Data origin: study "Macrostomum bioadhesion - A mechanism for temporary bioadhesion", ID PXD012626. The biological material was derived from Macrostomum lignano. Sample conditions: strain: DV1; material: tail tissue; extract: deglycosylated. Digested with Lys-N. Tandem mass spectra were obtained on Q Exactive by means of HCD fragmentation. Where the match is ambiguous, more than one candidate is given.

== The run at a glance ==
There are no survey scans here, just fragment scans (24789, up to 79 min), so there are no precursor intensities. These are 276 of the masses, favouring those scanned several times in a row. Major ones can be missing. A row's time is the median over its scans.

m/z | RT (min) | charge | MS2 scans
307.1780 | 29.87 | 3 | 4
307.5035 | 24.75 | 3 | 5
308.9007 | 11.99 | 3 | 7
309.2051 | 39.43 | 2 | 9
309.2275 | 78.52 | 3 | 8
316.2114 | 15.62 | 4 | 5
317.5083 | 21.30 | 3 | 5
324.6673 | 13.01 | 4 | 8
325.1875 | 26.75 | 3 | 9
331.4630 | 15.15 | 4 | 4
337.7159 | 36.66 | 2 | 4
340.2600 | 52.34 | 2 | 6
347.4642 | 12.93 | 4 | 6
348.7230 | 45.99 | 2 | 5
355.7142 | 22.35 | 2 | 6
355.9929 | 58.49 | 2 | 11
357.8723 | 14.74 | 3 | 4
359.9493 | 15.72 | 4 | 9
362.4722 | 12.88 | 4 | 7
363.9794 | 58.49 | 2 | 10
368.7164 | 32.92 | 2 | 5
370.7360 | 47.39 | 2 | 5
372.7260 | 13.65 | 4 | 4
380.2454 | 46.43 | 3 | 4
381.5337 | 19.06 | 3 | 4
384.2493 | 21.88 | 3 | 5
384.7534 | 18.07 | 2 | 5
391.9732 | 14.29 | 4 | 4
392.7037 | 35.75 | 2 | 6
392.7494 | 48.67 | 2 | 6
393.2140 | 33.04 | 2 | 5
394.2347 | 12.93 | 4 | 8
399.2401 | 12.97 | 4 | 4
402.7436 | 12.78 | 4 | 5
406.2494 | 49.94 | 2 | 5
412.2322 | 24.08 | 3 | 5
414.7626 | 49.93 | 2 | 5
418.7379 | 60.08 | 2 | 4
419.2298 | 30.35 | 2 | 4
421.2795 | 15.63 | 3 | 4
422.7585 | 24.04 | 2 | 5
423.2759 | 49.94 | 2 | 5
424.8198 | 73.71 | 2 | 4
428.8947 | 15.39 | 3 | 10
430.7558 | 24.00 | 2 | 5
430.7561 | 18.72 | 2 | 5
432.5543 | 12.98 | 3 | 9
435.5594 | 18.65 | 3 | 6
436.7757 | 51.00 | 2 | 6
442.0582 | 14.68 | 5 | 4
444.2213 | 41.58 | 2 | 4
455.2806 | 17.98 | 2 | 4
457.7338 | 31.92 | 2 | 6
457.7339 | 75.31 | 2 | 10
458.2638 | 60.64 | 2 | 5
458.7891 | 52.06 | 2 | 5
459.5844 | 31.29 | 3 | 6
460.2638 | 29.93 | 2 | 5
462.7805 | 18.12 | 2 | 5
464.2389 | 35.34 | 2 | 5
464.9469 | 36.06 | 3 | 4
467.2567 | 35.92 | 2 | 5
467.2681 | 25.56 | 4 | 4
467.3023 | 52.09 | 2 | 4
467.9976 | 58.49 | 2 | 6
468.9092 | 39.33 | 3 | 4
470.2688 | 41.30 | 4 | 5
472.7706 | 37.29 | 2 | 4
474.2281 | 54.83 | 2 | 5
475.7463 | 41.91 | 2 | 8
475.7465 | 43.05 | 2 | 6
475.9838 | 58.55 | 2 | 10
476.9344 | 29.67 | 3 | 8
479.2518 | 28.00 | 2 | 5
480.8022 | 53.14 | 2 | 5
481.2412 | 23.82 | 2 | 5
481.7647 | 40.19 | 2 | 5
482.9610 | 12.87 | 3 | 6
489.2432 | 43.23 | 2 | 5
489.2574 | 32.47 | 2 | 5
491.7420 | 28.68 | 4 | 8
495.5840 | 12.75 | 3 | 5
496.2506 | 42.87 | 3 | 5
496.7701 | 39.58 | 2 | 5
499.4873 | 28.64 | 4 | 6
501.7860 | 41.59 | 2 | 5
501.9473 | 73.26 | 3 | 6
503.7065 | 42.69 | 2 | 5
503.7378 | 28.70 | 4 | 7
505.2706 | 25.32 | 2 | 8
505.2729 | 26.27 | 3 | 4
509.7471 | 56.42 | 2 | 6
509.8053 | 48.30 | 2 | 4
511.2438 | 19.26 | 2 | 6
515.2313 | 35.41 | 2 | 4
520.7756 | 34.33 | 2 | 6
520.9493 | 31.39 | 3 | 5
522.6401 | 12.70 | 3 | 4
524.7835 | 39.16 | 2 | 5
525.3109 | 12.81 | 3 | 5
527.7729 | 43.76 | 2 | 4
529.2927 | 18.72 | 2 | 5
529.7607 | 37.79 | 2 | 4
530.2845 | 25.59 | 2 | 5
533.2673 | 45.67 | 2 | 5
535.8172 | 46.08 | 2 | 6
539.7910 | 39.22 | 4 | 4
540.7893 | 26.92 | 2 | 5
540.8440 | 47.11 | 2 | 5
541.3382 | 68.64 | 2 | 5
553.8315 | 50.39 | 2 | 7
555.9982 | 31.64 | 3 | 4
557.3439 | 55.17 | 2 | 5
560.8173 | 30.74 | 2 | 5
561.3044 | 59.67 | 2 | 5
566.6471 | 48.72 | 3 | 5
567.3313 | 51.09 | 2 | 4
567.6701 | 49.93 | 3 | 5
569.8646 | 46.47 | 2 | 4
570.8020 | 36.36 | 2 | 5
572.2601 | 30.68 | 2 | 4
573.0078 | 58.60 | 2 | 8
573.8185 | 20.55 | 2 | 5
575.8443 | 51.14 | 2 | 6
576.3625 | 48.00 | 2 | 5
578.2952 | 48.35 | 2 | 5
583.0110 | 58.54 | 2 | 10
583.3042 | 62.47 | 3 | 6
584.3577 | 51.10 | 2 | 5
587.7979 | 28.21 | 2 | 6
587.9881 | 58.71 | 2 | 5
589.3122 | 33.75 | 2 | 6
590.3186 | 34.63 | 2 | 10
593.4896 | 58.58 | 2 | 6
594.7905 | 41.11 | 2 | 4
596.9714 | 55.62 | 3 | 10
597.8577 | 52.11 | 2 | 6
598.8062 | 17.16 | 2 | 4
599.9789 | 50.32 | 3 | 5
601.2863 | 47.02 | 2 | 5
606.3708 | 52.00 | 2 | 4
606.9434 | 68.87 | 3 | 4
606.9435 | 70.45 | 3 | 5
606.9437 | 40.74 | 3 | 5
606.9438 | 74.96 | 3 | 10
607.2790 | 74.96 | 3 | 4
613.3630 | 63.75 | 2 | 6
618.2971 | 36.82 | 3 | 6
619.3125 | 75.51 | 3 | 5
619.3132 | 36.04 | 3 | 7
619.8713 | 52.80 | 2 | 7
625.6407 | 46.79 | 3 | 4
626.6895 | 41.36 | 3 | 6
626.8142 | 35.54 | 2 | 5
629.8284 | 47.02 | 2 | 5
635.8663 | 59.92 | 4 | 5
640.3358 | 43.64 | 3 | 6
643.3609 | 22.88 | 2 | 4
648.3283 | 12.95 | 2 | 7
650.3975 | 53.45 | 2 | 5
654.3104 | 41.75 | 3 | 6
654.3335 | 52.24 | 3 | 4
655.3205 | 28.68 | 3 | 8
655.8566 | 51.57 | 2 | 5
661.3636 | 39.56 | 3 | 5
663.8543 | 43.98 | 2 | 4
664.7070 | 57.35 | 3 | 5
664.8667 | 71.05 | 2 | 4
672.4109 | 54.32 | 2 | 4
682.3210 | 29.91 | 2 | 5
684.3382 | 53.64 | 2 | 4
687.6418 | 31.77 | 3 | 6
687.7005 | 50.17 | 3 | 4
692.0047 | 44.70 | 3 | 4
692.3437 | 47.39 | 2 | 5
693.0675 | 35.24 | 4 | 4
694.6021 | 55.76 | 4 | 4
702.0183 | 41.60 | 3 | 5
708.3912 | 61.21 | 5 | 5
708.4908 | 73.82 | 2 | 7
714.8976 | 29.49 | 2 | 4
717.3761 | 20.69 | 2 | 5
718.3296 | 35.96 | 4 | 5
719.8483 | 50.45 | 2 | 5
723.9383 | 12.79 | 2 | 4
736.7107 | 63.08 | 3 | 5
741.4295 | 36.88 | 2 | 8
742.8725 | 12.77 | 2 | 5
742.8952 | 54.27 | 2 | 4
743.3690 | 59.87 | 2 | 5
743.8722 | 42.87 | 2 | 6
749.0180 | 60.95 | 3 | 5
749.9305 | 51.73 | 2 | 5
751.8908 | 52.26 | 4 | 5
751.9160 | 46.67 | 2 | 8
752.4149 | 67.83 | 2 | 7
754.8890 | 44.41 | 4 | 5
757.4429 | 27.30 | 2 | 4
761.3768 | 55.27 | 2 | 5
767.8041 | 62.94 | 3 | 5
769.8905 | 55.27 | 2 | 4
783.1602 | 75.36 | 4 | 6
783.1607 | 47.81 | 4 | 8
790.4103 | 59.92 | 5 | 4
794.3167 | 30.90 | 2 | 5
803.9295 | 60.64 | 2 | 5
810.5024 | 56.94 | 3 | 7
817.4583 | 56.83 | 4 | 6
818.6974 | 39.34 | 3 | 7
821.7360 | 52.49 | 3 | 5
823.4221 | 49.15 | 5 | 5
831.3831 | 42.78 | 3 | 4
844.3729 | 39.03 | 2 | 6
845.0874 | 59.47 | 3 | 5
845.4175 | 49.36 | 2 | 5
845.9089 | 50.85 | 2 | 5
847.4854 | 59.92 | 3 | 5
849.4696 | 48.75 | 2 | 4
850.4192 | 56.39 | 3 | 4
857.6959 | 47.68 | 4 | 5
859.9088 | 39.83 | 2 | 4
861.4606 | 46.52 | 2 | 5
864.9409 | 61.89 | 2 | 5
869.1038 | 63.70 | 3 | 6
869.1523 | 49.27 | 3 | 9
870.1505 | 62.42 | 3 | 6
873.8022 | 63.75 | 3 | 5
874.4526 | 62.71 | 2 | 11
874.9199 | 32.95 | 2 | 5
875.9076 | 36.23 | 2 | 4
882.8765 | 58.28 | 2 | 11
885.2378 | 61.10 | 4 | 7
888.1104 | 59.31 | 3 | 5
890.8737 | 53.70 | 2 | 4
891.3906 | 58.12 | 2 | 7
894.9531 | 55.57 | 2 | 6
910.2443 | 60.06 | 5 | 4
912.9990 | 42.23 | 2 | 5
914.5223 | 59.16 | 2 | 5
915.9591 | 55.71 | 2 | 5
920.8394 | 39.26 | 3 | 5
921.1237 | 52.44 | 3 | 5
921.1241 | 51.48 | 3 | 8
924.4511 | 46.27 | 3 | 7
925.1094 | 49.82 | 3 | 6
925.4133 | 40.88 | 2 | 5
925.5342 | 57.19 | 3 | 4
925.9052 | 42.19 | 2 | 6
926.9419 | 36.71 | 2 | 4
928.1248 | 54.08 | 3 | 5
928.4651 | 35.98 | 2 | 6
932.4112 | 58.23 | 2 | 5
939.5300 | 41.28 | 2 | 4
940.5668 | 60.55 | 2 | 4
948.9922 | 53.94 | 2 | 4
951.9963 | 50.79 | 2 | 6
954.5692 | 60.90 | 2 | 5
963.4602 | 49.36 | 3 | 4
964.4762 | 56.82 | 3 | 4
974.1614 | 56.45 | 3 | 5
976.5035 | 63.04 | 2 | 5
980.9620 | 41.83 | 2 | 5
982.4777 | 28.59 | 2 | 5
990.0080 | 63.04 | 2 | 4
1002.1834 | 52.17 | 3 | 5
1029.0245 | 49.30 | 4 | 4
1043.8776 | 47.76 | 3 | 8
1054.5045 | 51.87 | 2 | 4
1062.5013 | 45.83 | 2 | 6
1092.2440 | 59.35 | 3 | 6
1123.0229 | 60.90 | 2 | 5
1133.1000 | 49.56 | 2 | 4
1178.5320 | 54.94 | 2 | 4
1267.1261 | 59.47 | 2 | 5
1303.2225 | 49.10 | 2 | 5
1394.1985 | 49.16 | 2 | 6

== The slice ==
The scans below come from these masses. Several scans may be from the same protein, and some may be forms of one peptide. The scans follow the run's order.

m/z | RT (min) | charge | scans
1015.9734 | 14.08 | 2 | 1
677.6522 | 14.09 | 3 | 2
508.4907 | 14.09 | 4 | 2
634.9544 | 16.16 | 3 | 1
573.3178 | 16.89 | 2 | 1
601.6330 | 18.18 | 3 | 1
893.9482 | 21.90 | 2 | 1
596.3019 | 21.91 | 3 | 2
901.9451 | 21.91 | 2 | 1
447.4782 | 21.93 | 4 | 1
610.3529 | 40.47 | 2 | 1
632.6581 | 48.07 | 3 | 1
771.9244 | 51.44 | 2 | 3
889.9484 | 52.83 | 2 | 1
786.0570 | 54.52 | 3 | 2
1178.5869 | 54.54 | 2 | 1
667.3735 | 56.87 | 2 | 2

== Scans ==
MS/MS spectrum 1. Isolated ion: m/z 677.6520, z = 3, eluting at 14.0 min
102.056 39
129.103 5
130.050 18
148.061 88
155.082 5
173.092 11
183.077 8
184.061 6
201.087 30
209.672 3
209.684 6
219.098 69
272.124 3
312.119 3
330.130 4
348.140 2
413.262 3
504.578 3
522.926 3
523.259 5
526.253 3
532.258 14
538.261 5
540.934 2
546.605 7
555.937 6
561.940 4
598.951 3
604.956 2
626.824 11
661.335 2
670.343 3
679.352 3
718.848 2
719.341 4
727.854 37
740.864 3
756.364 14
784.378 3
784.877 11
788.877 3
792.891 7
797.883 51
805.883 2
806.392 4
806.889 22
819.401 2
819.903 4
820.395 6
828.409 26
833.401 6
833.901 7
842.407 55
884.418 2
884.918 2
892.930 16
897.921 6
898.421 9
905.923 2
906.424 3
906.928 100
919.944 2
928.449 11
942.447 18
Top hit: KQRPREEQAESDGTAEAE - very strong, 99%
Source protein: Myosin heavy chain (BOX15_Mlig030327g1, A0A267EE99)
Peak assignments: imm. E at 102.056 | y1-18 at 130.050 | y1 at 148.061 | internal TA-18 at 155.082 | internal TA at 173.092 | y2-18 at 201.087 | y2 at 219.098 | internal AEA at 272.124 | y3-18 at 330.130 | y3 at 348.140 | b3 at 413.262 | b10^2+ at 626.824 | b11-18^2+ at 661.335 | b11^2+ at 670.343 | b12-18^2+ at 718.848 | b12-17^2+ at 719.341 | b12^2+ at 727.854 | b13^2+ at 756.364 | b14-18^2+ at 797.883 | b14^2+ at 806.889 | b15-18^2+ at 833.401 | b15-17^2+ at 833.901 | b15^2+ at 842.407 | b16-18^2+ at 897.921 | b16-17^2+ at 898.421 | b16^2+ at 906.928 | b17^2+ at 942.447

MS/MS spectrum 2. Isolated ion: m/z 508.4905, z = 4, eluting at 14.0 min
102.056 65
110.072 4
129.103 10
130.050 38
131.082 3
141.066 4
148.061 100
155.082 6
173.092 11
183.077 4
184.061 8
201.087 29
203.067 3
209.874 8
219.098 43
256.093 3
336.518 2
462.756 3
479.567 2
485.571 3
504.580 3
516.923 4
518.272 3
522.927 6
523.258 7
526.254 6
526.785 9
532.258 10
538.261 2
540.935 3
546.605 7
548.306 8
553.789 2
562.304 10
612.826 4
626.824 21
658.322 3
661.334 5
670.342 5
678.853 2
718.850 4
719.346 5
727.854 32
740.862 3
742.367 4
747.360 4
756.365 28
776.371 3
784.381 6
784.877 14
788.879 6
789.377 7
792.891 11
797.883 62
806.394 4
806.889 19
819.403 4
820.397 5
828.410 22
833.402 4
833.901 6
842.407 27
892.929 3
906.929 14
The same neutral mass as scan 1, in a different charge state and at about the same time. Recurring here: scan 1's b11^2+, b12^2+, b13^2+, b14^2+, b15^2+, b16^2+, y1 and y2.
Top hit: KQRPREEQAESDGTAEAE - very strong, 99%
Source protein: Myosin heavy chain (BOX15_Mlig030327g1, A0A267EE99)
Peak assignments: imm. E at 102.056 | y1-18 at 130.050 | y1 at 148.061 | internal TA-18 at 155.082 | internal TA at 173.092 | y2-18 at 201.087 | internal SD at 203.067 | y2 at 219.098 | b7^2+ at 462.756 | b12^3+ at 485.571 | b13^3+ at 504.580 | b8-17^2+ at 518.272 | b8^2+ at 526.785 | b14^3+ at 538.261 | b9-17^2+ at 553.789 | b9^2+ at 562.304 | b10^2+ at 626.824 | b11-18^2+ at 661.334 | b11^2+ at 670.342 | b12-18^2+ at 718.850 | b12-17^2+ at 719.346 | b12^2+ at 727.854 | b13-18^2+ at 747.360 | b13^2+ at 756.365 | b14-18^2+ at 797.883 | b14^2+ at 806.889 | b15-18^2+ at 833.402 | b15-17^2+ at 833.901 | b15^2+ at 842.407 | b16^2+ at 906.929

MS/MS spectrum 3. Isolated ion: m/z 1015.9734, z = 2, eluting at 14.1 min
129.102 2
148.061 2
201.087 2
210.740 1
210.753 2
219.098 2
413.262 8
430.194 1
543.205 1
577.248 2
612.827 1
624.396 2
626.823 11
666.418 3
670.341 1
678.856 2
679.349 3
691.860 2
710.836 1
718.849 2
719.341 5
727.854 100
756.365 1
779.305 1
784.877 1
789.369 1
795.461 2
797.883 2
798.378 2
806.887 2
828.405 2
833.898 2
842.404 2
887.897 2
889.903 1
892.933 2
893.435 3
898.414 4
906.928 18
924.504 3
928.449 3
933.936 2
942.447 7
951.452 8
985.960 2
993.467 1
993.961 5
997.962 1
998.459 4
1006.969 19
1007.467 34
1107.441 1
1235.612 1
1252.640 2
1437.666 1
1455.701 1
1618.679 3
Same neutral mass as scan 2, at another charge and at about the same time. Shared peaks include scan 2's b11^2+, b12^2+, b13^2+, b14^2+, b15^2+, b16^2+, y1 and y2.
Top hit: KQRPREEQAESDGTAEAE - very strong, 99%
Source protein: Myosin heavy chain (BOX15_Mlig030327g1, A0A267EE99)
Peak assignments: y1 at 148.061 | y2-18 at 201.087 | y2 at 219.098 | b3 at 413.262 | y6 at 577.248 | b10^2+ at 626.823 | b5 at 666.418 | b11^2+ at 670.341 | b12-18^2+ at 718.849 | b12-17^2+ at 719.341 | b12^2+ at 727.854 | b13^2+ at 756.365 | y8 at 779.305 | b6 at 795.461 | b14-18^2+ at 797.883 | b14-17^2+ at 798.378 | b14^2+ at 806.887 | b15-17^2+ at 833.898 | b15^2+ at 842.404 | y16^2+ at 887.897 | b16-17^2+ at 898.414 | b16^2+ at 906.928 | b7 at 924.504 | b17-17^2+ at 933.936 | b17^2+ at 942.447 | p-18^2+ at 1006.969 | p-17^2+ at 1007.467 | y11 at 1107.441 | b10-17 at 1235.612 | b10 at 1252.640 | b12-17 at 1437.666 | y15 at 1618.679

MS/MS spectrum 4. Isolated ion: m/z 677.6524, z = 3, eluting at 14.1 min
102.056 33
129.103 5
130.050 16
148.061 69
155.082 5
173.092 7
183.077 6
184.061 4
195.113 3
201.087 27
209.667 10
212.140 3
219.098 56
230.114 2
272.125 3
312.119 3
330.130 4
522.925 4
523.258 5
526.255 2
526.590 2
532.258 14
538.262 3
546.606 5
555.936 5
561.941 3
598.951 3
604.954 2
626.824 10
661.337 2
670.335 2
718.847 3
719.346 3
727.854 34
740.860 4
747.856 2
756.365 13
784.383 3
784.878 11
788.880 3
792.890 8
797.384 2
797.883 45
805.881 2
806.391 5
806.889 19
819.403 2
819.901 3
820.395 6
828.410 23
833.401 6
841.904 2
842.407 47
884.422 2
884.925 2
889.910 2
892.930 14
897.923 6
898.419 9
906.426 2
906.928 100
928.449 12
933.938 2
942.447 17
The same precursor as scan 1 and at about the same time. Recurring here: scan 1's b12^2+, b13^2+, b14^2+, b15^2+, b16^2+, b17^2+, y1 and y2.
Top hit: KQRPREEQAESDGTAEAE - strong, 90%
Source protein: Myosin heavy chain (BOX15_Mlig030327g1, A0A267EE99)
Peak assignments: imm. E at 102.056 | y1-18 at 130.050 | y1 at 148.061 | internal TA-18 at 155.082 | internal TA at 173.092 | y2-18 at 201.087 | y2 at 219.098 | internal GTA at 230.114 | internal AEA at 272.125 | y3-18 at 330.130 | b10^2+ at 626.824 | b11-18^2+ at 661.337 | b11^2+ at 670.335 | b12-18^2+ at 718.847 | b12-17^2+ at 719.346 | b12^2+ at 727.854 | b13-17^2+ at 747.856 | b13^2+ at 756.365 | b14-18^2+ at 797.883 | b14^2+ at 806.889 | b15-18^2+ at 833.401 | b15^2+ at 842.407 | b16-18^2+ at 897.923 | b16-17^2+ at 898.419 | b16^2+ at 906.928 | b17-17^2+ at 933.938 | b17^2+ at 942.447

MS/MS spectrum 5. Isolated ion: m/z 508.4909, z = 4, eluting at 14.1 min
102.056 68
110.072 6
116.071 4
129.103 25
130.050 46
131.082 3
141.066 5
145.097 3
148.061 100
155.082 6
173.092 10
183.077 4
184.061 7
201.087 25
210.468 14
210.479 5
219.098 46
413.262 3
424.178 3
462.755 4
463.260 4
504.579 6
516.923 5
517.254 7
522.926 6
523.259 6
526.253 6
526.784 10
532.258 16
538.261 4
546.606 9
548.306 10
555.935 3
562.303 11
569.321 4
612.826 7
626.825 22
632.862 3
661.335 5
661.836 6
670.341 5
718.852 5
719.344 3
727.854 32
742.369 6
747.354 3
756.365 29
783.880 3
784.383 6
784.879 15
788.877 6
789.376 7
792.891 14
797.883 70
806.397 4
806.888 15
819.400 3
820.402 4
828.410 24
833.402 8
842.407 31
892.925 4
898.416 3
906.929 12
Same neutral mass as scan 1, in a different charge state and at about the same time. The peaks in common include that scan's b11^2+, b12^2+, b13^2+, b14^2+, b15^2+, b16^2+, y1 and y2.
Top hit: KQRPREEQAESDGTAEAE - very strong, 99%
Source protein: Myosin heavy chain (BOX15_Mlig030327g1, A0A267EE99)
Peak assignments: imm. E at 102.056 | y1-18 at 130.050 | internal TA-28 at 145.097 | y1 at 148.061 | internal TA-18 at 155.082 | internal TA at 173.092 | y2-18 at 201.087 | y2 at 219.098 | b3 at 413.262 | b7^2+ at 462.755 | b7^2+ 13C at 463.260 | b13^3+ at 504.579 | b8^2+ at 526.784 | b14^3+ at 538.261 | b9^2+ at 562.303 | b10^2+ at 626.825 | b11-18^2+ at 661.335 | b11-18^2+ 13C at 661.836 | b11^2+ at 670.341 | b12-18^2+ at 718.852 | b12-17^2+ at 719.344 | b12^2+ at 727.854 | b13-18^2+ at 747.354 | b13^2+ at 756.365 | b14-18^2+ at 797.883 | b14^2+ at 806.888 | b15-18^2+ at 833.402 | b15^2+ at 842.407 | b16-17^2+ at 898.416 | b16^2+ at 906.929

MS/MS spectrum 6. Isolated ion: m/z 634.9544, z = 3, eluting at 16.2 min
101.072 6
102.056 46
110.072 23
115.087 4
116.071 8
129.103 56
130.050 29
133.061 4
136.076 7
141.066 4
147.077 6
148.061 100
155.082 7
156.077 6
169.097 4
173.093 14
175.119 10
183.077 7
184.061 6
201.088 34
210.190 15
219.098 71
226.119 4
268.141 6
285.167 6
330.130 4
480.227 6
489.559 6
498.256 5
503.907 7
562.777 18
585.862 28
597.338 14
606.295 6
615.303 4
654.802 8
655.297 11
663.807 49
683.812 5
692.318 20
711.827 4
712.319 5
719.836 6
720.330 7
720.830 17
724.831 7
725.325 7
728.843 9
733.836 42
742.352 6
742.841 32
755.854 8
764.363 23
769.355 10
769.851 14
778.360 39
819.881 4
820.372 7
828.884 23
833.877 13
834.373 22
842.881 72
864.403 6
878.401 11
Relative to scan 3, the neutral mass is about 128.09 Da lighter. The peaks in common include that scan's y1 and y2. Shifted by that mass, divided by the ion's charge: scan 3's b3 to 285.167 (b2 here), b10^2+ to 562.777 (b9^2+ here), b11^2+ to 606.295 (b10^2+ here), b12^2+ to 663.807 (b11^2+ here), b13^2+ to 692.318 (b12^2+ here).
Top hit: QRPREEQAESDGTAEAE - very strong, 99%
Source protein: Myosin heavy chain (BOX15_Mlig030327g1, A0A267EE99)
Peak assignments: a1 at 101.072 | imm. E at 102.056 | y1-18 at 130.050 | y1 at 148.061 | internal TA-18 at 155.082 | internal TA at 173.093 | y2-18 at 201.088 | y2 at 219.098 | b2-17 at 268.141 | b2 at 285.167 | y3-18 at 330.130 | b8^2+ at 498.256 | b9^2+ at 562.777 | b10^2+ at 606.295 | b11-18^2+ at 654.802 | b11-17^2+ at 655.297 | b11^2+ at 663.807 | b12^2+ at 692.318 | b13-18^2+ at 733.836 | b13^2+ at 742.841 | b14-18^2+ at 769.355 | b14-17^2+ at 769.851 | b14^2+ at 778.360 | b15-18^2+ at 833.877 | b15-17^2+ at 834.373 | b15^2+ at 842.881 | b16^2+ at 878.401

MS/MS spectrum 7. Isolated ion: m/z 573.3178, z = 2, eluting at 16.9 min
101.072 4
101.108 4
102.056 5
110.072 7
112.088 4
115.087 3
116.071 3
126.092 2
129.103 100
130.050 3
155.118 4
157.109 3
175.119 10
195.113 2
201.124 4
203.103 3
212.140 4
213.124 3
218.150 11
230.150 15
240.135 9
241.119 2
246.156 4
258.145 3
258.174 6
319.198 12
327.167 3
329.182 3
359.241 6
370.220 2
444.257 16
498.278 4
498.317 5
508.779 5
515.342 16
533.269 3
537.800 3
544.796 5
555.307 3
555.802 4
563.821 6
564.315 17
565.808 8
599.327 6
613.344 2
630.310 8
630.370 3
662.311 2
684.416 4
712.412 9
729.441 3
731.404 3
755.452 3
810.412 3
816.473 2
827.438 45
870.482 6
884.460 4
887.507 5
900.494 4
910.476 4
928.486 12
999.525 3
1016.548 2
Top hit: RVNQTLDTKA - very strong, 99%
Source protein: Myosin heavy chain (BOX15_Mlig030327g1, A0A267EE99)
Peak assignments: imm. Q at 101.072 | imm. K at 101.108 | imm. R-17 at 112.088 | y2-17 at 201.124 | y2 at 218.150 | y3 at 319.198 | b3 at 370.220 | b4 at 498.278 | p-18^2+ at 564.315 | b5 at 599.327 | a6 at 684.416 | b6 at 712.412 | b7-17 at 810.412 | b7 at 827.438 | a8 at 900.494 | b8-18 at 910.476 | b8 at 928.486

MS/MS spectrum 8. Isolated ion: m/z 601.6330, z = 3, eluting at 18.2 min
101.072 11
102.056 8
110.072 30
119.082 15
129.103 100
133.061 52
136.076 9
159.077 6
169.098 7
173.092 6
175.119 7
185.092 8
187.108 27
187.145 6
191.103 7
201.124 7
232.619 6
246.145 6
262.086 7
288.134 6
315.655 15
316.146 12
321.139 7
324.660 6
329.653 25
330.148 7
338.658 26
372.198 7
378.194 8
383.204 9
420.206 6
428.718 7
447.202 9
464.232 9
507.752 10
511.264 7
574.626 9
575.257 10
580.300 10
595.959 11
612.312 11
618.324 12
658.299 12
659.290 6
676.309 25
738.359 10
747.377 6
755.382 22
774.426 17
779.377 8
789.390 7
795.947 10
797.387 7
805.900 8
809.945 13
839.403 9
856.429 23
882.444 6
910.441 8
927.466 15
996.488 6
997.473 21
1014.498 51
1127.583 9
Top hit: KGGGM(+15.99)QTISATHRESLN - very strong, 99%
Source protein: Myosin heavy chain (BOX15_Mlig030327g1, A0A267EE99)
Peak assignments: imm. Q at 101.072 | imm. E at 102.056 | imm. H at 110.072 | y1 at 133.061 | internal SA at 159.077 | b2-17 at 169.098 | internal AT at 173.092 | internal IS at 201.124 | y2 at 246.145 | internal GGM(+15.99) at 262.086 | b6^2+ at 288.134 | b7-18^2+ at 329.653 | b7-17^2+ at 330.148 | b7^2+ at 338.658 | y6^2+ at 378.194 | b5-64 at 383.204 | y7-17^2+ at 420.206 | y7^2+ at 428.718 | b5 at 447.202 | y8^2+ at 464.232 | y9^2+ at 507.752 | b6-64 at 511.264 | b6 at 575.257 | p-64^3+ at 580.300 | p-17^3+ at 595.959 | b7-64 at 612.312 | y5 at 618.324 | b7-18 at 658.299 | b7 at 676.309 | y6-17 at 738.359 | y6 at 755.382 | b15^2+ at 779.377 | b8 at 789.390 | y7-17 at 839.403 | y7 at 856.429 | y8-17 at 910.441 | y8 at 927.466 | y9-18 at 996.488 | y9-17 at 997.473 | y9 at 1014.498 | y10 at 1127.583

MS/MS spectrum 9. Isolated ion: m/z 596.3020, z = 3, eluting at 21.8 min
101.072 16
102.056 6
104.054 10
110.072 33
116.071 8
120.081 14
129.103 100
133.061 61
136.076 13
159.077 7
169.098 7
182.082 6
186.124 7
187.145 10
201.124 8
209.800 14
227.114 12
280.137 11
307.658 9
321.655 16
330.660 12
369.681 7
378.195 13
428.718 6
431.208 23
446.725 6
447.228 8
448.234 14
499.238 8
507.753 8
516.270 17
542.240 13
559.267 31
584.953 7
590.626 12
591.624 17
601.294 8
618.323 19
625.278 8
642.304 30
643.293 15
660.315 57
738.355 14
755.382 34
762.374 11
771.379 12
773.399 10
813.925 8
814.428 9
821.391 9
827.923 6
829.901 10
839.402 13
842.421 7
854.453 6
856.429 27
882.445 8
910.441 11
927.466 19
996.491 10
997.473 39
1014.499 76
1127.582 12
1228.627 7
Against scan 8, this peptide measures about 15.99 Da lighter. The peaks in common include that scan's y6, y6^2+, y7, y7^2+, y8, y9, y9^2+ and y10. Shifted by that mass, divided by the ion's charge: that scan's b5 to 431.208, b6 to 559.267, b6^2+ to 280.137, b7 to 660.315, b7^2+ to 330.660.
Top hit: KGGGMQTISATHRESLN - very strong, 99%
Source protein: Myosin heavy chain (BOX15_Mlig030327g1, A0A267EE99)
Peak assignments: imm. Q at 101.072 | imm. E at 102.056 | imm. M at 104.054 | imm. H at 110.072 | y1 at 133.061 | internal SA at 159.077 | b2-17 at 169.098 | b2 at 186.124 | internal IS at 201.124 | b6^2+ at 280.137 | b7-18^2+ at 321.655 | b7^2+ at 330.660 | y6-17^2+ at 369.681 | y6^2+ at 378.195 | y7^2+ at 428.718 | b5 at 431.208 | y9-17^2+ at 499.238 | y9^2+ at 507.753 | b6-17 at 542.240 | b6 at 559.267 | p-17^3+ at 590.626 | y5-17 at 601.294 | y5 at 618.323 | b7-18 at 642.304 | b7-17 at 643.293 | b7 at 660.315 | y6-17 at 738.355 | y6 at 755.382 | b15-18^2+ at 762.374 | b15^2+ at 771.379 | b8 at 773.399 | y16-17^2+ at 821.391 | b16^2+ at 827.923 | y16^2+ at 829.901 | y7-17 at 839.402 | b9-18 at 842.421 | y7 at 856.429 | y8-17 at 910.441 | y8 at 927.466 | y9-18 at 996.491 | y9-17 at 997.473 | y9 at 1014.499 | y10 at 1127.582 | y11 at 1228.627

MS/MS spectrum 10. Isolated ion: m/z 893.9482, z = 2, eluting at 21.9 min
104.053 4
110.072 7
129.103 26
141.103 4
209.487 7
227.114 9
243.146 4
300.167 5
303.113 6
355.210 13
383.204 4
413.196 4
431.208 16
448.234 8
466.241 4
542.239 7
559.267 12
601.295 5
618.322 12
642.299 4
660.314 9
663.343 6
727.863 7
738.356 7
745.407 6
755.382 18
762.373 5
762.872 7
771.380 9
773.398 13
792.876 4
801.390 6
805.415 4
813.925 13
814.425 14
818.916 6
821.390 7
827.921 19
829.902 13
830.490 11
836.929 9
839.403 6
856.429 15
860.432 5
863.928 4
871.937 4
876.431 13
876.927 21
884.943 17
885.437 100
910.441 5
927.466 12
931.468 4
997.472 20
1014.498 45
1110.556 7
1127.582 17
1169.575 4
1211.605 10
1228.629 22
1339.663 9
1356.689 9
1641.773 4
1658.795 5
Same neutral mass as scan 9, in a different charge state and at about the same time. Recurring here: scan 9's y5, y6, y7, y8, y9, y10, y11 and y16^2+.
Top hit: KGGGMQTISATHRESLN - very strong, 99%
Source protein: Myosin heavy chain (BOX15_Mlig030327g1, A0A267EE99)
Peak assignments: imm. M at 104.053 | imm. H at 110.072 | b3 at 243.146 | b4 at 300.167 | internal GGGM at 303.113 | b5-18 at 413.196 | b5 at 431.208 | b10^2+ at 466.241 | b6-17 at 542.239 | b6 at 559.267 | y5-17 at 601.295 | y5 at 618.322 | b7-18 at 642.299 | b7 at 660.314 | b13^2+ at 663.343 | b14^2+ at 727.863 | y6-17 at 738.356 | a8 at 745.407 | y6 at 755.382 | b15-18^2+ at 762.373 | b15-17^2+ at 762.872 | b15^2+ at 771.380 | b8 at 773.398 | y15-17^2+ at 792.876 | y15^2+ at 801.390 | b16-18^2+ at 818.916 | y16-17^2+ at 821.390 | b16^2+ at 827.921 | y16^2+ at 829.902 | y7-17 at 839.403 | y7 at 856.429 | b9 at 860.432 | p-18^2+ at 884.943 | p-17^2+ at 885.437 | y8-17 at 910.441 | y8 at 927.466 | b10 at 931.468 | y9-17 at 997.472 | y9 at 1014.498 | y10-17 at 1110.556 | y10 at 1127.582 | b12 at 1169.575 | y11-17 at 1211.605 | y11 at 1228.629 | y12-17 at 1339.663 | y12 at 1356.689 | y16-17 at 1641.773 | y16 at 1658.795

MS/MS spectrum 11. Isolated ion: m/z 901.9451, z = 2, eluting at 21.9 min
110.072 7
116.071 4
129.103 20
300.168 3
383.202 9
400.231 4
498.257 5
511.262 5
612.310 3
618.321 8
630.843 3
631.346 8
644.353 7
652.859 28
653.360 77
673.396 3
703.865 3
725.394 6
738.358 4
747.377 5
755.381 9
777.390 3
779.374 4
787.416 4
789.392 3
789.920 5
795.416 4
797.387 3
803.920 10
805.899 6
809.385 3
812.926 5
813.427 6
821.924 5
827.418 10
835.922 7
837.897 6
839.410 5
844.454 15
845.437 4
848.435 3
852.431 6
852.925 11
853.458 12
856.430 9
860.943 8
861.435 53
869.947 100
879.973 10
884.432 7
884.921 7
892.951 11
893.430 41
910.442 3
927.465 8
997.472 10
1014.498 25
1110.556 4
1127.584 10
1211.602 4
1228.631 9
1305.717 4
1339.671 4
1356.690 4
The same neutral mass as scan 8, at another charge, but 4 min later. Shared peaks include that scan's b8, b15^2+, y5, y6, y7, y8, y9 and y10.
Top hit: KGGGM(+15.99)QTISATHRESLN - very strong, 99%
Source protein: Myosin heavy chain (BOX15_Mlig030327g1, A0A267EE99)
Peak assignments: imm. H at 110.072 | b4 at 300.168 | b5-64 at 383.202 | b6-64 at 511.262 | b7-64 at 612.310 | y5 at 618.321 | b8-64 at 725.394 | y6-17 at 738.358 | y6 at 755.381 | y15-64^2+ at 777.390 | b15^2+ at 779.374 | b8 at 789.392 | y16-64^2+ at 805.899 | y15^2+ at 809.385 | b16^2+ at 835.922 | y16^2+ at 837.897 | y7-17 at 839.410 | y7 at 856.430 | p-64^2+ at 869.947 | p-17^2+ at 893.430 | y8-17 at 910.442 | y8 at 927.465 | y9-17 at 997.472 | y9 at 1014.498 | y10-17 at 1110.556 | y10 at 1127.584 | y11-17 at 1211.602 | y11 at 1228.631 | y12-17 at 1339.671 | y12 at 1356.690

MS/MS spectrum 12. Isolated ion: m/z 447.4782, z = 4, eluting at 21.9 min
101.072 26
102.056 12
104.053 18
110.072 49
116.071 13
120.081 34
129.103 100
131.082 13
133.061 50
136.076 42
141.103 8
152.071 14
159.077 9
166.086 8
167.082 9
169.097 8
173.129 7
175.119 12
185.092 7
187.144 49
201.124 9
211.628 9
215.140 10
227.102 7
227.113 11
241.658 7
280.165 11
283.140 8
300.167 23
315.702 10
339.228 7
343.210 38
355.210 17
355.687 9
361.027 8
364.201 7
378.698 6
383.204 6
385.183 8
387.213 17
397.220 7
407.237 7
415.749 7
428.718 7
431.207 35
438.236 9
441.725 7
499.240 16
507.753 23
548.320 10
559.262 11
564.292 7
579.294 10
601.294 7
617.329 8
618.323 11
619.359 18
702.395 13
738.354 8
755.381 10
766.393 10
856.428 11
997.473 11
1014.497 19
Same neutral mass as scan 9, in a different charge state and at about the same time. The peaks in common include scan 9's b6, y1, y5, y6, y7, y7^2+, y9 and y9^2+.
Top hit: KGGGMQTISATHRESLN - very strong, 99%
Source protein: Myosin heavy chain (BOX15_Mlig030327g1, A0A267EE99)
Peak assignments: imm. Q at 101.072 | imm. E at 102.056 | imm. M at 104.053 | imm. H at 110.072 | y1 at 133.061 | b2-17 at 169.097 | b4-17 at 283.140 | b4 at 300.167 | y7^2+ at 428.718 | b5 at 431.207 | y9-17^2+ at 499.240 | y9^2+ at 507.753 | b6 at 559.262 | y10^2+ at 564.292 | y5-17 at 601.294 | y5 at 618.323 | y6-17 at 738.354 | y6 at 755.381 | y7 at 856.428 | y9-17 at 997.473 | y9 at 1014.497

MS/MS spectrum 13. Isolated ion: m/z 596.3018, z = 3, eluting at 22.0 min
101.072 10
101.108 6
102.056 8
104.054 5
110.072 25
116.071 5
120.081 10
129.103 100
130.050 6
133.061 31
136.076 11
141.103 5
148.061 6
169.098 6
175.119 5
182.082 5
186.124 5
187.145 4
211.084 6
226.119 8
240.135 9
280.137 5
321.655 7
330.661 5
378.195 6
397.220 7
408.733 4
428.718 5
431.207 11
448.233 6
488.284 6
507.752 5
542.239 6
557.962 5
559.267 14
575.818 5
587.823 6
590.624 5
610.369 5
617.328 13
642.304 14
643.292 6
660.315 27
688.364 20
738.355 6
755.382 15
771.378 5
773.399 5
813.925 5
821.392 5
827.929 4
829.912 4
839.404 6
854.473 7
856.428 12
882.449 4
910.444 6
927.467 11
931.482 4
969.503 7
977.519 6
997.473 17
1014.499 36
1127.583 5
Same neutral mass as scan 12, at another charge and at about the same time. Shared peaks include scan 12's b5, b6, y1, y6, y7, y7^2+, y9 and y9^2+.
Top hit: KGGGMQTISATHRESLN - very strong, 99%
Source protein: Myosin heavy chain (BOX15_Mlig030327g1, A0A267EE99)
Peak assignments: imm. Q at 101.072 | a1 at 101.108 | imm. E at 102.056 | imm. M at 104.054 | imm. H at 110.072 | y1 at 133.061 | b2-17 at 169.098 | b2 at 186.124 | b3-17 at 226.119 | b6^2+ at 280.137 | b7-18^2+ at 321.655 | b7^2+ at 330.661 | y6^2+ at 378.195 | y7^2+ at 428.718 | b5 at 431.207 | y9^2+ at 507.752 | b6-17 at 542.239 | b6 at 559.267 | p-17^3+ at 590.624 | b7-18 at 642.304 | b7-17 at 643.292 | b7 at 660.315 | y6-17 at 738.355 | y6 at 755.382 | b15^2+ at 771.378 | b8 at 773.399 | y16-17^2+ at 821.392 | b16^2+ at 827.929 | y7-17 at 839.404 | y7 at 856.428 | y8-17 at 910.444 | y8 at 927.467 | y9-17 at 997.473 | y9 at 1014.499 | y10 at 1127.583

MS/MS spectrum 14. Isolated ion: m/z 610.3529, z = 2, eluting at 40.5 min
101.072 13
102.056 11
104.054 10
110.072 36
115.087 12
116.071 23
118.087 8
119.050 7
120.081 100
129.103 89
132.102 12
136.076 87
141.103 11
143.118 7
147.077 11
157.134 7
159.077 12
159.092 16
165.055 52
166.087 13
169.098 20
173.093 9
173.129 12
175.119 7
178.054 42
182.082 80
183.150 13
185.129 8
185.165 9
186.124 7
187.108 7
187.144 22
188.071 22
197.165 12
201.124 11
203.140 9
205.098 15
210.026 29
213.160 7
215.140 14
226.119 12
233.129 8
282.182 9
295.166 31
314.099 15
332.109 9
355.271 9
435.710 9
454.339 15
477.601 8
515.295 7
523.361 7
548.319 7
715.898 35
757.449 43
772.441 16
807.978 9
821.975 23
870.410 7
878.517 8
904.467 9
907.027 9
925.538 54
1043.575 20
Top hit: KLLVTSDPALY - very strong, 99%
Source protein: Myosin heavy chain (BOX15_Mlig030327g1, A0A267EE99)
Peak assignments: imm. Y at 136.076 | y1 at 182.082 | internal PAL at 282.182 | y2 at 295.166 | b3 at 355.271 | b4 at 454.339 | b7 at 757.449 | b9 at 925.538

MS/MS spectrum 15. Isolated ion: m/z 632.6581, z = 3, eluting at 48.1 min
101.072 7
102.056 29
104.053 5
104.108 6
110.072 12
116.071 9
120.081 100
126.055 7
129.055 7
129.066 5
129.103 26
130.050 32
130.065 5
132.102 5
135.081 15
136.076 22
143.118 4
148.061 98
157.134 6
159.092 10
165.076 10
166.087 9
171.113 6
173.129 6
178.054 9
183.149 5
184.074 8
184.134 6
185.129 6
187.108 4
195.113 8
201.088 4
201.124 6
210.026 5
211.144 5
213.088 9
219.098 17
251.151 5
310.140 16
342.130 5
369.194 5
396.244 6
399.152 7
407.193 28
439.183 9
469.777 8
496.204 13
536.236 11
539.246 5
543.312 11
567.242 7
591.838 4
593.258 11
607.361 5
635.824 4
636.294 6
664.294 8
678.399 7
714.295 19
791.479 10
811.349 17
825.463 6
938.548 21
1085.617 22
Top hit: KEHLVALFFPPPDEGAE - very strong, 99%
Source protein: Myosin heavy chain (BOX15_Mlig030327g1, A0A267EE99)
Peak assignments: internal GA-28 at 101.072 | imm. E at 102.056 | imm. H at 110.072 | imm. F at 120.081 | internal GA at 129.066 | y1-18 at 130.050 | internal VA-28 at 143.118 | y1 at 148.061 | internal AL-28 at 157.134 | internal VA at 171.113 | internal AL at 185.129 | internal PP at 195.113 | y2-18 at 201.088 | internal PD at 213.088 | y2 at 219.098 | internal HL at 251.151 | internal PPD at 310.140 | internal PDE at 342.130 | b7^2+ at 396.244 | internal PDEG at 399.152 | internal PPPD at 407.193 | internal PPDE at 439.183 | b8^2+ at 469.777 | internal PPDEG at 496.204 | internal PPPDE at 536.236 | b9^2+ at 543.312 | internal PPDEGA at 567.242 | b10^2+ at 591.838 | internal PPPDEG at 593.258 | b5 at 607.361 | b6 at 678.399 | y7 at 714.295 | b7 at 791.479 | y8 at 811.349 | b8 at 938.548 | b9 at 1085.617

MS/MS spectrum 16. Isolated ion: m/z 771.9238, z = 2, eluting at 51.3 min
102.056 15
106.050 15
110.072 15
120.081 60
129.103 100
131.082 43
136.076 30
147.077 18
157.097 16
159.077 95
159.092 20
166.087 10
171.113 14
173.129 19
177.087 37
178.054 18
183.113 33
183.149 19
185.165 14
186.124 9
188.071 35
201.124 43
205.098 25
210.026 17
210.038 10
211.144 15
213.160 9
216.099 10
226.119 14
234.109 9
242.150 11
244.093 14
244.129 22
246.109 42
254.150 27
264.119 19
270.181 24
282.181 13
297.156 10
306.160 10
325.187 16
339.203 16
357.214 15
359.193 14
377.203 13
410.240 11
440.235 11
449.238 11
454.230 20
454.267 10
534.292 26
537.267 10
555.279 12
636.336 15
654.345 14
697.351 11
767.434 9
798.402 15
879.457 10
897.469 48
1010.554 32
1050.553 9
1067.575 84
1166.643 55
Top hit: KDPLNETVIGVLSAS - very strong, 98%
Source protein: Myosin heavy chain (BOX15_Mlig030327g1, A0A267EE99)
Peak assignments: imm. E at 102.056 | y1 at 106.050 | internal GV-28 at 129.103 | internal GV at 157.097 | y2-18 at 159.077 | internal IG at 171.113 | internal TV-28 at 173.129 | y2 at 177.087 | internal TV-18 at 183.113 | internal PL-28 at 183.149 | internal VI-28 at 185.165 | internal TV at 201.124 | internal PL at 211.144 | internal VI at 213.160 | internal NE-28 at 216.099 | b2-18 at 226.119 | internal NE at 244.093 | b2 at 244.129 | y3-18 at 246.109 | y3 at 264.119 | internal VIG at 270.181 | internal PLN at 325.187 | internal GVLS at 357.214 | y4-18 at 359.193 | y4 at 377.203 | b8-18^2+ at 440.235 | b8^2+ at 449.238 | internal PLNE at 454.230 | b4 at 454.267 | b10^2+ at 534.292 | internal PLNET at 555.279 | internal PLNETV at 654.345 | b6 at 697.351 | b7 at 798.402 | b8-18 at 879.457 | b8 at 897.469 | b9 at 1010.554 | b10-17 at 1050.553 | b10 at 1067.575 | b11 at 1166.643

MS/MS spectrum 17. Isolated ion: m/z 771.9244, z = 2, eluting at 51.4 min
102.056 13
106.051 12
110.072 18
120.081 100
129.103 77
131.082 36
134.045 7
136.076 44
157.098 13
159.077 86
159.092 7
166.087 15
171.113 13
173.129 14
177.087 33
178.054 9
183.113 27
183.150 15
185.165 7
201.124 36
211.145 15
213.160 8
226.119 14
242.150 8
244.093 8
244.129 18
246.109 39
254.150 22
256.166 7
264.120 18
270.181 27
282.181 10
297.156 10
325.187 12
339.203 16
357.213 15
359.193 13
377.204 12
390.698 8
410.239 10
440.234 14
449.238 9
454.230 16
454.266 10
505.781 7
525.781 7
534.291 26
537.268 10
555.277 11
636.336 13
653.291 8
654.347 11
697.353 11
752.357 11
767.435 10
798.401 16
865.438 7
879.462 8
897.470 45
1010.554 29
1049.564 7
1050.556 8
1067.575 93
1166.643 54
Same precursor as scan 16 and at about the same time. The peaks in common include scan 16's b9, b10, b10^2+, b11, y1, y2, y3 and y4.
Top hit: KDPLNETVIGVLSAS - very strong, 98%
Source protein: Myosin heavy chain (BOX15_Mlig030327g1, A0A267EE99)
Peak assignments: imm. E at 102.056 | y1 at 106.051 | internal GV-28 at 129.103 | internal GV at 157.098 | y2-18 at 159.077 | internal IG at 171.113 | internal TV-28 at 173.129 | y2 at 177.087 | internal TV-18 at 183.113 | internal PL-28 at 183.150 | internal VI-28 at 185.165 | internal TV at 201.124 | internal PL at 211.145 | internal VI at 213.160 | b2-18 at 226.119 | internal NE at 244.093 | b2 at 244.129 | y3-18 at 246.109 | y3 at 264.120 | internal VIG at 270.181 | internal PLN at 325.187 | internal GVLS at 357.213 | y4-18 at 359.193 | y4 at 377.204 | b7-18^2+ at 390.698 | b8-18^2+ at 440.234 | b8^2+ at 449.238 | internal PLNE at 454.230 | b4 at 454.266 | b9^2+ at 505.781 | b10-17^2+ at 525.781 | b10^2+ at 534.291 | internal PLNET at 555.277 | internal PLNETV at 654.347 | b6 at 697.353 | b7 at 798.401 | b8-18 at 879.462 | b8 at 897.470 | b9 at 1010.554 | b10-18 at 1049.564 | b10-17 at 1050.556 | b10 at 1067.575 | b11 at 1166.643

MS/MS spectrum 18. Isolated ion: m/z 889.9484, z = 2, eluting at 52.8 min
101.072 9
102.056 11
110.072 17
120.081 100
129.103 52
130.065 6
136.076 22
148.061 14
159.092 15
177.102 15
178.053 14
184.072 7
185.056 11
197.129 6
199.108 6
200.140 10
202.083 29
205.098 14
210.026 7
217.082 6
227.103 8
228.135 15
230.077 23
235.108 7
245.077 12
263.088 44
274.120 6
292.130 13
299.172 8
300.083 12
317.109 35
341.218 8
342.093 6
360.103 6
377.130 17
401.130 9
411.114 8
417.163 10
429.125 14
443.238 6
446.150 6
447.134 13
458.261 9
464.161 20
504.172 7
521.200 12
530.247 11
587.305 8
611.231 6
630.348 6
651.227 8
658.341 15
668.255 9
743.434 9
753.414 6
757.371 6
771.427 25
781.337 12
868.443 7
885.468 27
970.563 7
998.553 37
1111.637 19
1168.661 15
Top hit: KLTDEAINILGFSNDE - very strong, 99%
Source protein: Myosin heavy chain (BOX15_Mlig030327g1, A0A267EE99)
Peak assignments: imm. E at 102.056 | imm. F at 120.081 | y1 at 148.061 | internal GF-28 at 177.102 | internal SN-18 at 184.072 | internal IN-28 at 200.140 | internal SN at 202.083 | internal GF at 205.098 | internal TD at 217.082 | internal IN at 228.135 | internal ND at 230.077 | internal FS at 235.108 | y2-18 at 245.077 | y2 at 263.088 | internal GFS-18 at 274.120 | internal GFS at 292.130 | internal AIN at 299.172 | internal SND at 317.109 | internal INI at 341.218 | y3-17 at 360.103 | y3 at 377.130 | internal TDEA at 417.163 | b8^2+ at 443.238 | y4-18 at 446.150 | y4-17 at 447.134 | b4 at 458.261 | y4 at 464.161 | b5 at 587.305 | y5 at 611.231 | a6 at 630.348 | y6-17 at 651.227 | b6 at 658.341 | y6 at 668.255 | a7 at 743.434 | b7-18 at 753.414 | b7 at 771.427 | y7 at 781.337 | b8-17 at 868.443 | b8 at 885.468 | a9 at 970.563 | b9 at 998.553 | b10 at 1111.637 | b11 at 1168.661

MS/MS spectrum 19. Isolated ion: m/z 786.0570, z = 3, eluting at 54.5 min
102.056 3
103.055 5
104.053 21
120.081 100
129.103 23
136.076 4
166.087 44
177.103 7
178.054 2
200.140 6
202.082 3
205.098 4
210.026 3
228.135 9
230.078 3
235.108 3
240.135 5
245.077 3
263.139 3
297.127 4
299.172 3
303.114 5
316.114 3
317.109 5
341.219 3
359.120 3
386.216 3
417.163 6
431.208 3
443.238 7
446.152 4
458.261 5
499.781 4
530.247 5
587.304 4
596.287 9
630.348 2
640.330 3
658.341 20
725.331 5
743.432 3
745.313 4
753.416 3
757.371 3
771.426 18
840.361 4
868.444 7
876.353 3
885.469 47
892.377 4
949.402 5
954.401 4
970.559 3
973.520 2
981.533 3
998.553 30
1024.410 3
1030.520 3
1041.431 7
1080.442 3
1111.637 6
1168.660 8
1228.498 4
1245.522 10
Relative to scan 18, the neutral mass is about 577.27 Da heavier. The peaks in common include scan 18's b5, b6, b7, b8, b8^2+, b9, b10 and b11. Shifted by that mass: that scan's y1 to 725.331 (y6 here), y2 to 840.361 (y7 here), y3 to 954.401 (y8 here), y4 to 1041.431 (y9 here), y6 to 1245.522 (y11 here).
Top hit: KLTDEAINILGFSNDEKNGMF - very strong, 99%
Source protein: Myosin heavy chain (BOX15_Mlig030327g1, A0A267EE99)
Peak assignments: imm. E at 102.056 | imm. M at 104.053 | imm. F at 120.081 | y1 at 166.087 | internal GF-28 at 177.103 | internal IN-28 at 200.140 | internal SN at 202.082 | internal GF at 205.098 | internal IN at 228.135 | internal ND at 230.078 | internal FS at 235.108 | internal DE at 245.077 | y2 at 297.127 | internal AIN at 299.172 | internal NGM at 303.114 | internal DEA at 316.114 | internal SND at 317.109 | internal INI at 341.219 | internal NDE at 359.120 | b7^2+ at 386.216 | internal TDEA at 417.163 | internal KNGM at 431.208 | b8^2+ at 443.238 | internal SNDE at 446.152 | b4 at 458.261 | b9^2+ at 499.781 | b5 at 587.304 | y5 at 596.287 | a6 at 630.348 | b6-18 at 640.330 | b6 at 658.341 | y6 at 725.331 | a7 at 743.432 | b7-18 at 753.416 | b7 at 771.426 | y7 at 840.361 | b8-17 at 868.444 | b8 at 885.469 | y8 at 954.401 | a9 at 970.559 | b9-17 at 981.533 | b9 at 998.553 | y9-17 at 1024.410 | b19^2+ at 1030.520 | y9 at 1041.431 | b10 at 1111.637 | b11 at 1168.660 | y11-17 at 1228.498 | y11 at 1245.522

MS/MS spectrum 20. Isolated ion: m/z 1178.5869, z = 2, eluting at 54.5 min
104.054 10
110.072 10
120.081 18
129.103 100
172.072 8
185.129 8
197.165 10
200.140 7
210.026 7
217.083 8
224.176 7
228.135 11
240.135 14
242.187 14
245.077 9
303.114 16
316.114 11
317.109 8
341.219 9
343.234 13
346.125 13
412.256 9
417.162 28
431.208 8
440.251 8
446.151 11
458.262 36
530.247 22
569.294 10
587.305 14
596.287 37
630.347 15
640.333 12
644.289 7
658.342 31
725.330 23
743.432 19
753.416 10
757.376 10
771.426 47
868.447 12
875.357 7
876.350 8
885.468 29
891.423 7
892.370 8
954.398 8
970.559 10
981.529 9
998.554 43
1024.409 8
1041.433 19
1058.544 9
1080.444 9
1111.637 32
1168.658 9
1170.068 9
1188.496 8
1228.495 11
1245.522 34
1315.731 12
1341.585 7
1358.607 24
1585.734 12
Same neutral mass as scan 19, in a different charge state and at about the same time. Shared peaks include scan 19's b9, b10, b11, y5, y6, y8, y9 and y11.
Top hit: KLTDEAINILGFSNDEKNGMF - very strong, 99%
Source protein: Myosin heavy chain (BOX15_Mlig030327g1, A0A267EE99)
Peak assignments: imm. M at 104.054 | imm. F at 120.081 | internal NG at 172.072 | internal AI at 185.129 | internal IN-28 at 200.140 | internal TD at 217.083 | b2-18 at 224.176 | internal IN at 228.135 | b2 at 242.187 | internal DE at 245.077 | internal NGM at 303.114 | internal DEA at 316.114 | internal SND at 317.109 | internal INI at 341.219 | b3 at 343.234 | internal TDE at 346.125 | internal AINI at 412.256 | internal TDEA at 417.162 | internal KNGM at 431.208 | b4-18 at 440.251 | internal SNDE at 446.151 | b4 at 458.262 | b5-18 at 569.294 | b5 at 587.305 | y5 at 596.287 | a6 at 630.347 | b6-18 at 640.333 | b6 at 658.342 | y6 at 725.330 | a7 at 743.432 | b7-18 at 753.416 | b7 at 771.426 | b8-17 at 868.447 | b8 at 885.468 | y8 at 954.398 | a9 at 970.559 | b9-17 at 981.529 | b9 at 998.554 | y9-17 at 1024.409 | y9 at 1041.433 | b10 at 1111.637 | b11 at 1168.658 | p-17^2+ at 1170.068 | y10 at 1188.496 | y11-17 at 1228.495 | y11 at 1245.522 | b12 at 1315.731 | y12-17 at 1341.585 | y12 at 1358.607 | y14 at 1585.734

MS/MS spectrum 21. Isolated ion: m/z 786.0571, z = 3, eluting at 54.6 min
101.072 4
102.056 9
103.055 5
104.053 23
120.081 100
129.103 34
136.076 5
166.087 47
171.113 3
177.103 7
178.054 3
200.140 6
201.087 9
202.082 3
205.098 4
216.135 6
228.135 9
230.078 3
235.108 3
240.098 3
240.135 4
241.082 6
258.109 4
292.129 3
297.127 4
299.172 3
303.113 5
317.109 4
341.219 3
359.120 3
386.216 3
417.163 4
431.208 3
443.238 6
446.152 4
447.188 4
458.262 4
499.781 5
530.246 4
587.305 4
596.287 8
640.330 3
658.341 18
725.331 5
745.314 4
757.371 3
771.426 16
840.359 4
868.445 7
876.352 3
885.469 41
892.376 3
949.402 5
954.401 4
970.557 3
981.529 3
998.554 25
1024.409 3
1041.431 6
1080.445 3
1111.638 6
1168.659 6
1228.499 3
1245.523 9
The same precursor as scan 19 and at about the same time. The peaks in common include that scan's y1, y2, y5, y6, y7, y8, y9 and y11.
Top hit: KLTDEAINILGFSNDEKNGMF - very strong, 99%
Source protein: Myosin heavy chain (BOX15_Mlig030327g1, A0A267EE99)
Peak assignments: imm. E at 102.056 | imm. M at 104.053 | imm. F at 120.081 | y1 at 166.087 | internal LG at 171.113 | internal GF-28 at 177.103 | internal IN-28 at 200.140 | internal EA at 201.087 | internal SN at 202.082 | internal GF at 205.098 | internal IN at 228.135 | internal ND at 230.078 | internal FS at 235.108 | internal GFS at 292.129 | y2 at 297.127 | internal AIN at 299.172 | internal NGM at 303.113 | internal SND at 317.109 | internal INI at 341.219 | internal NDE at 359.120 | b7^2+ at 386.216 | internal TDEA at 417.163 | internal KNGM at 431.208 | b8^2+ at 443.238 | internal SNDE at 446.152 | b4 at 458.262 | b9^2+ at 499.781 | b5 at 587.305 | y5 at 596.287 | b6-18 at 640.330 | b6 at 658.341 | y6 at 725.331 | b7 at 771.426 | y7 at 840.359 | b8-17 at 868.445 | b8 at 885.469 | y8 at 954.401 | a9 at 970.557 | b9-17 at 981.529 | b9 at 998.554 | y9-17 at 1024.409 | y9 at 1041.431 | b10 at 1111.638 | b11 at 1168.659 | y11-17 at 1228.499 | y11 at 1245.523

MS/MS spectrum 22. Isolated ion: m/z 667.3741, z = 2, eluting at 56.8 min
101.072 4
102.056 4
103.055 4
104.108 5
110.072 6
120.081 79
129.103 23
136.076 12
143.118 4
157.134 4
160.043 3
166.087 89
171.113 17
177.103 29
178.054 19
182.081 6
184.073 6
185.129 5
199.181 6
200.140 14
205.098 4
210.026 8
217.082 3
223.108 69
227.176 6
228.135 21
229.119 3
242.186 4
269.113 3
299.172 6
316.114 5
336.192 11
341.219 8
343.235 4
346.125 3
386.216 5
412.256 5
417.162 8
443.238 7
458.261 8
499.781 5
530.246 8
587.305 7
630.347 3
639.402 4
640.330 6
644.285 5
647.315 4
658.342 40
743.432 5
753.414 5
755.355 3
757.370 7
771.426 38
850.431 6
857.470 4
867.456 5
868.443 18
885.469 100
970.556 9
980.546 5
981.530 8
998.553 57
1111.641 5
Compared with scan 18, this peptide measures about 445.15 Da lighter. Shared peaks include scan 18's b4, b5, b6, b7, b8, b8^2+, b9 and b10. Shifted by that mass: that scan's y5 to 166.087 (y1 here), y6 to 223.108 (y2 here), y7 to 336.192 (y3 here).
Top hit: KLTDEAINILGF - very strong, 99%
Source protein: Myosin heavy chain (BOX15_Mlig030327g1, A0A267EE99)
Peak assignments: imm. E at 102.056 | imm. F at 120.081 | internal LG-28 at 143.118 | internal AI-28 at 157.134 | y1 at 166.087 | internal LG at 171.113 | internal AI at 185.129 | internal IL-28 at 199.181 | internal IN-28 at 200.140 | y2-18 at 205.098 | internal TD at 217.082 | y2 at 223.108 | internal IL at 227.176 | internal IN at 228.135 | b2 at 242.186 | internal AIN at 299.172 | internal DEA at 316.114 | y3 at 336.192 | internal INI at 341.219 | b3 at 343.235 | internal TDE at 346.125 | b7^2+ at 386.216 | internal AINI at 412.256 | internal TDEA at 417.162 | b8^2+ at 443.238 | b4 at 458.261 | b9^2+ at 499.781 | b5 at 587.305 | a6 at 630.347 | b6-18 at 640.330 | b6 at 658.342 | a7 at 743.432 | b7-18 at 753.414 | b7 at 771.426 | a8 at 857.470 | b8-18 at 867.456 | b8-17 at 868.443 | b8 at 885.469 | a9 at 970.556 | b9-18 at 980.546 | b9-17 at 981.530 | b9 at 998.553 | b10 at 1111.641

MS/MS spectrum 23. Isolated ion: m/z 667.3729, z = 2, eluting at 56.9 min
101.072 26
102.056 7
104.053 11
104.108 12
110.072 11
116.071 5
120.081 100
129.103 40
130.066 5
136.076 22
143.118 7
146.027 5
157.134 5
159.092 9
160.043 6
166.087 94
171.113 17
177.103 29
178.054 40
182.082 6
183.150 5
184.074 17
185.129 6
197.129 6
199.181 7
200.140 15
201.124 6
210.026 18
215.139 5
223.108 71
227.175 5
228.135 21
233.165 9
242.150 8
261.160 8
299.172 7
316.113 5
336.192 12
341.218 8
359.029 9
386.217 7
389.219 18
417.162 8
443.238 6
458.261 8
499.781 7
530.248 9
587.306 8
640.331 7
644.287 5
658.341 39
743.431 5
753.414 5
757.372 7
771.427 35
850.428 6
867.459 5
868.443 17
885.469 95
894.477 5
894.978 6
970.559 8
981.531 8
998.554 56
Same precursor as scan 22 and at about the same time. Shared peaks include scan 22's b7^2+, b8, b8^2+, b9, b9^2+, y1, y2 and y3.
Top hit: KLTDEAINILGF - very strong, 99%
Source protein: Myosin heavy chain (BOX15_Mlig030327g1, A0A267EE99)
Peak assignments: imm. E at 102.056 | imm. F at 120.081 | internal LG-28 at 143.118 | internal AI-28 at 157.134 | y1 at 166.087 | internal LG at 171.113 | internal AI at 185.129 | internal LT-18 at 197.129 | internal IL-28 at 199.181 | internal IN-28 at 200.140 | internal LT at 215.139 | y2 at 223.108 | internal IL at 227.175 | internal IN at 228.135 | internal AIN at 299.172 | internal DEA at 316.113 | y3 at 336.192 | internal INI at 341.218 | b7^2+ at 386.217 | internal TDEA at 417.162 | b8^2+ at 443.238 | b4 at 458.261 | b9^2+ at 499.781 | b5 at 587.306 | b6-18 at 640.331 | b6 at 658.341 | a7 at 743.431 | b7-18 at 753.414 | b7 at 771.427 | b8-18 at 867.459 | b8-17 at 868.443 | b8 at 885.469 | a9 at 970.559 | b9-17 at 981.531 | b9 at 998.554

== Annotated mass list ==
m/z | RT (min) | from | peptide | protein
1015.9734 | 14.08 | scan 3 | KQRPREEQAESDGTAEAE | Myosin heavy chain (A0A267EE99)
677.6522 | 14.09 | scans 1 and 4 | KQRPREEQAESDGTAEAE | Myosin heavy chain (A0A267EE99)
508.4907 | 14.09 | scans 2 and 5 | KQRPREEQAESDGTAEAE | Myosin heavy chain (A0A267EE99)
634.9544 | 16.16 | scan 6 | QRPREEQAESDGTAEAE | Myosin heavy chain (A0A267EE99)
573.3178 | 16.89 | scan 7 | RVNQTLDTKA | Myosin heavy chain (A0A267EE99)
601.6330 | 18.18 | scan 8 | KGGGM(+15.99)QTISATHRESLN | Myosin heavy chain (A0A267EE99)
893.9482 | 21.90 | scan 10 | KGGGMQTISATHRESLN | Myosin heavy chain (A0A267EE99)
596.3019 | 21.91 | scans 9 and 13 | KGGGMQTISATHRESLN | Myosin heavy chain (A0A267EE99)
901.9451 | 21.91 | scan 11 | KGGGM(+15.99)QTISATHRESLN | Myosin heavy chain (A0A267EE99)
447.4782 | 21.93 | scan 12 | KGGGMQTISATHRESLN | Myosin heavy chain (A0A267EE99)
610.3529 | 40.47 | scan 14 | KLLVTSDPALY | Myosin heavy chain (A0A267EE99)
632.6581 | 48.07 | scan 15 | KEHLVALFFPPPDEGAE | Myosin heavy chain (A0A267EE99)
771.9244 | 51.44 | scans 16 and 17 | KDPLNETVIGVLSAS | Myosin heavy chain (A0A267EE99)
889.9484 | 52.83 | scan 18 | KLTDEAINILGFSNDE | Myosin heavy chain (A0A267EE99)
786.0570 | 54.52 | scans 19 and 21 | KLTDEAINILGFSNDEKNGMF | Myosin heavy chain (A0A267EE99)
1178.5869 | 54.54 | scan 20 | KLTDEAINILGFSNDEKNGMF | Myosin heavy chain (A0A267EE99)
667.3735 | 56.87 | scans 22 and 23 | KLTDEAINILGF | Myosin heavy chain (A0A267EE99)

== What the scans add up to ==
- Scans 1, 2, 3, 4, 5, 6, 7, 8, 9, 10, 11, 12, 13, 14, 15, 16, 17, 18, 19, 20, 21, 22 and 23: 10 peptides of Myosin heavy chain (BOX15_Mlig030327g1, A0A267EE99). These scans cover residues 301-311, 331-351, 366-383, 443-452, 600-631 and 638-654 of its 1943 residues.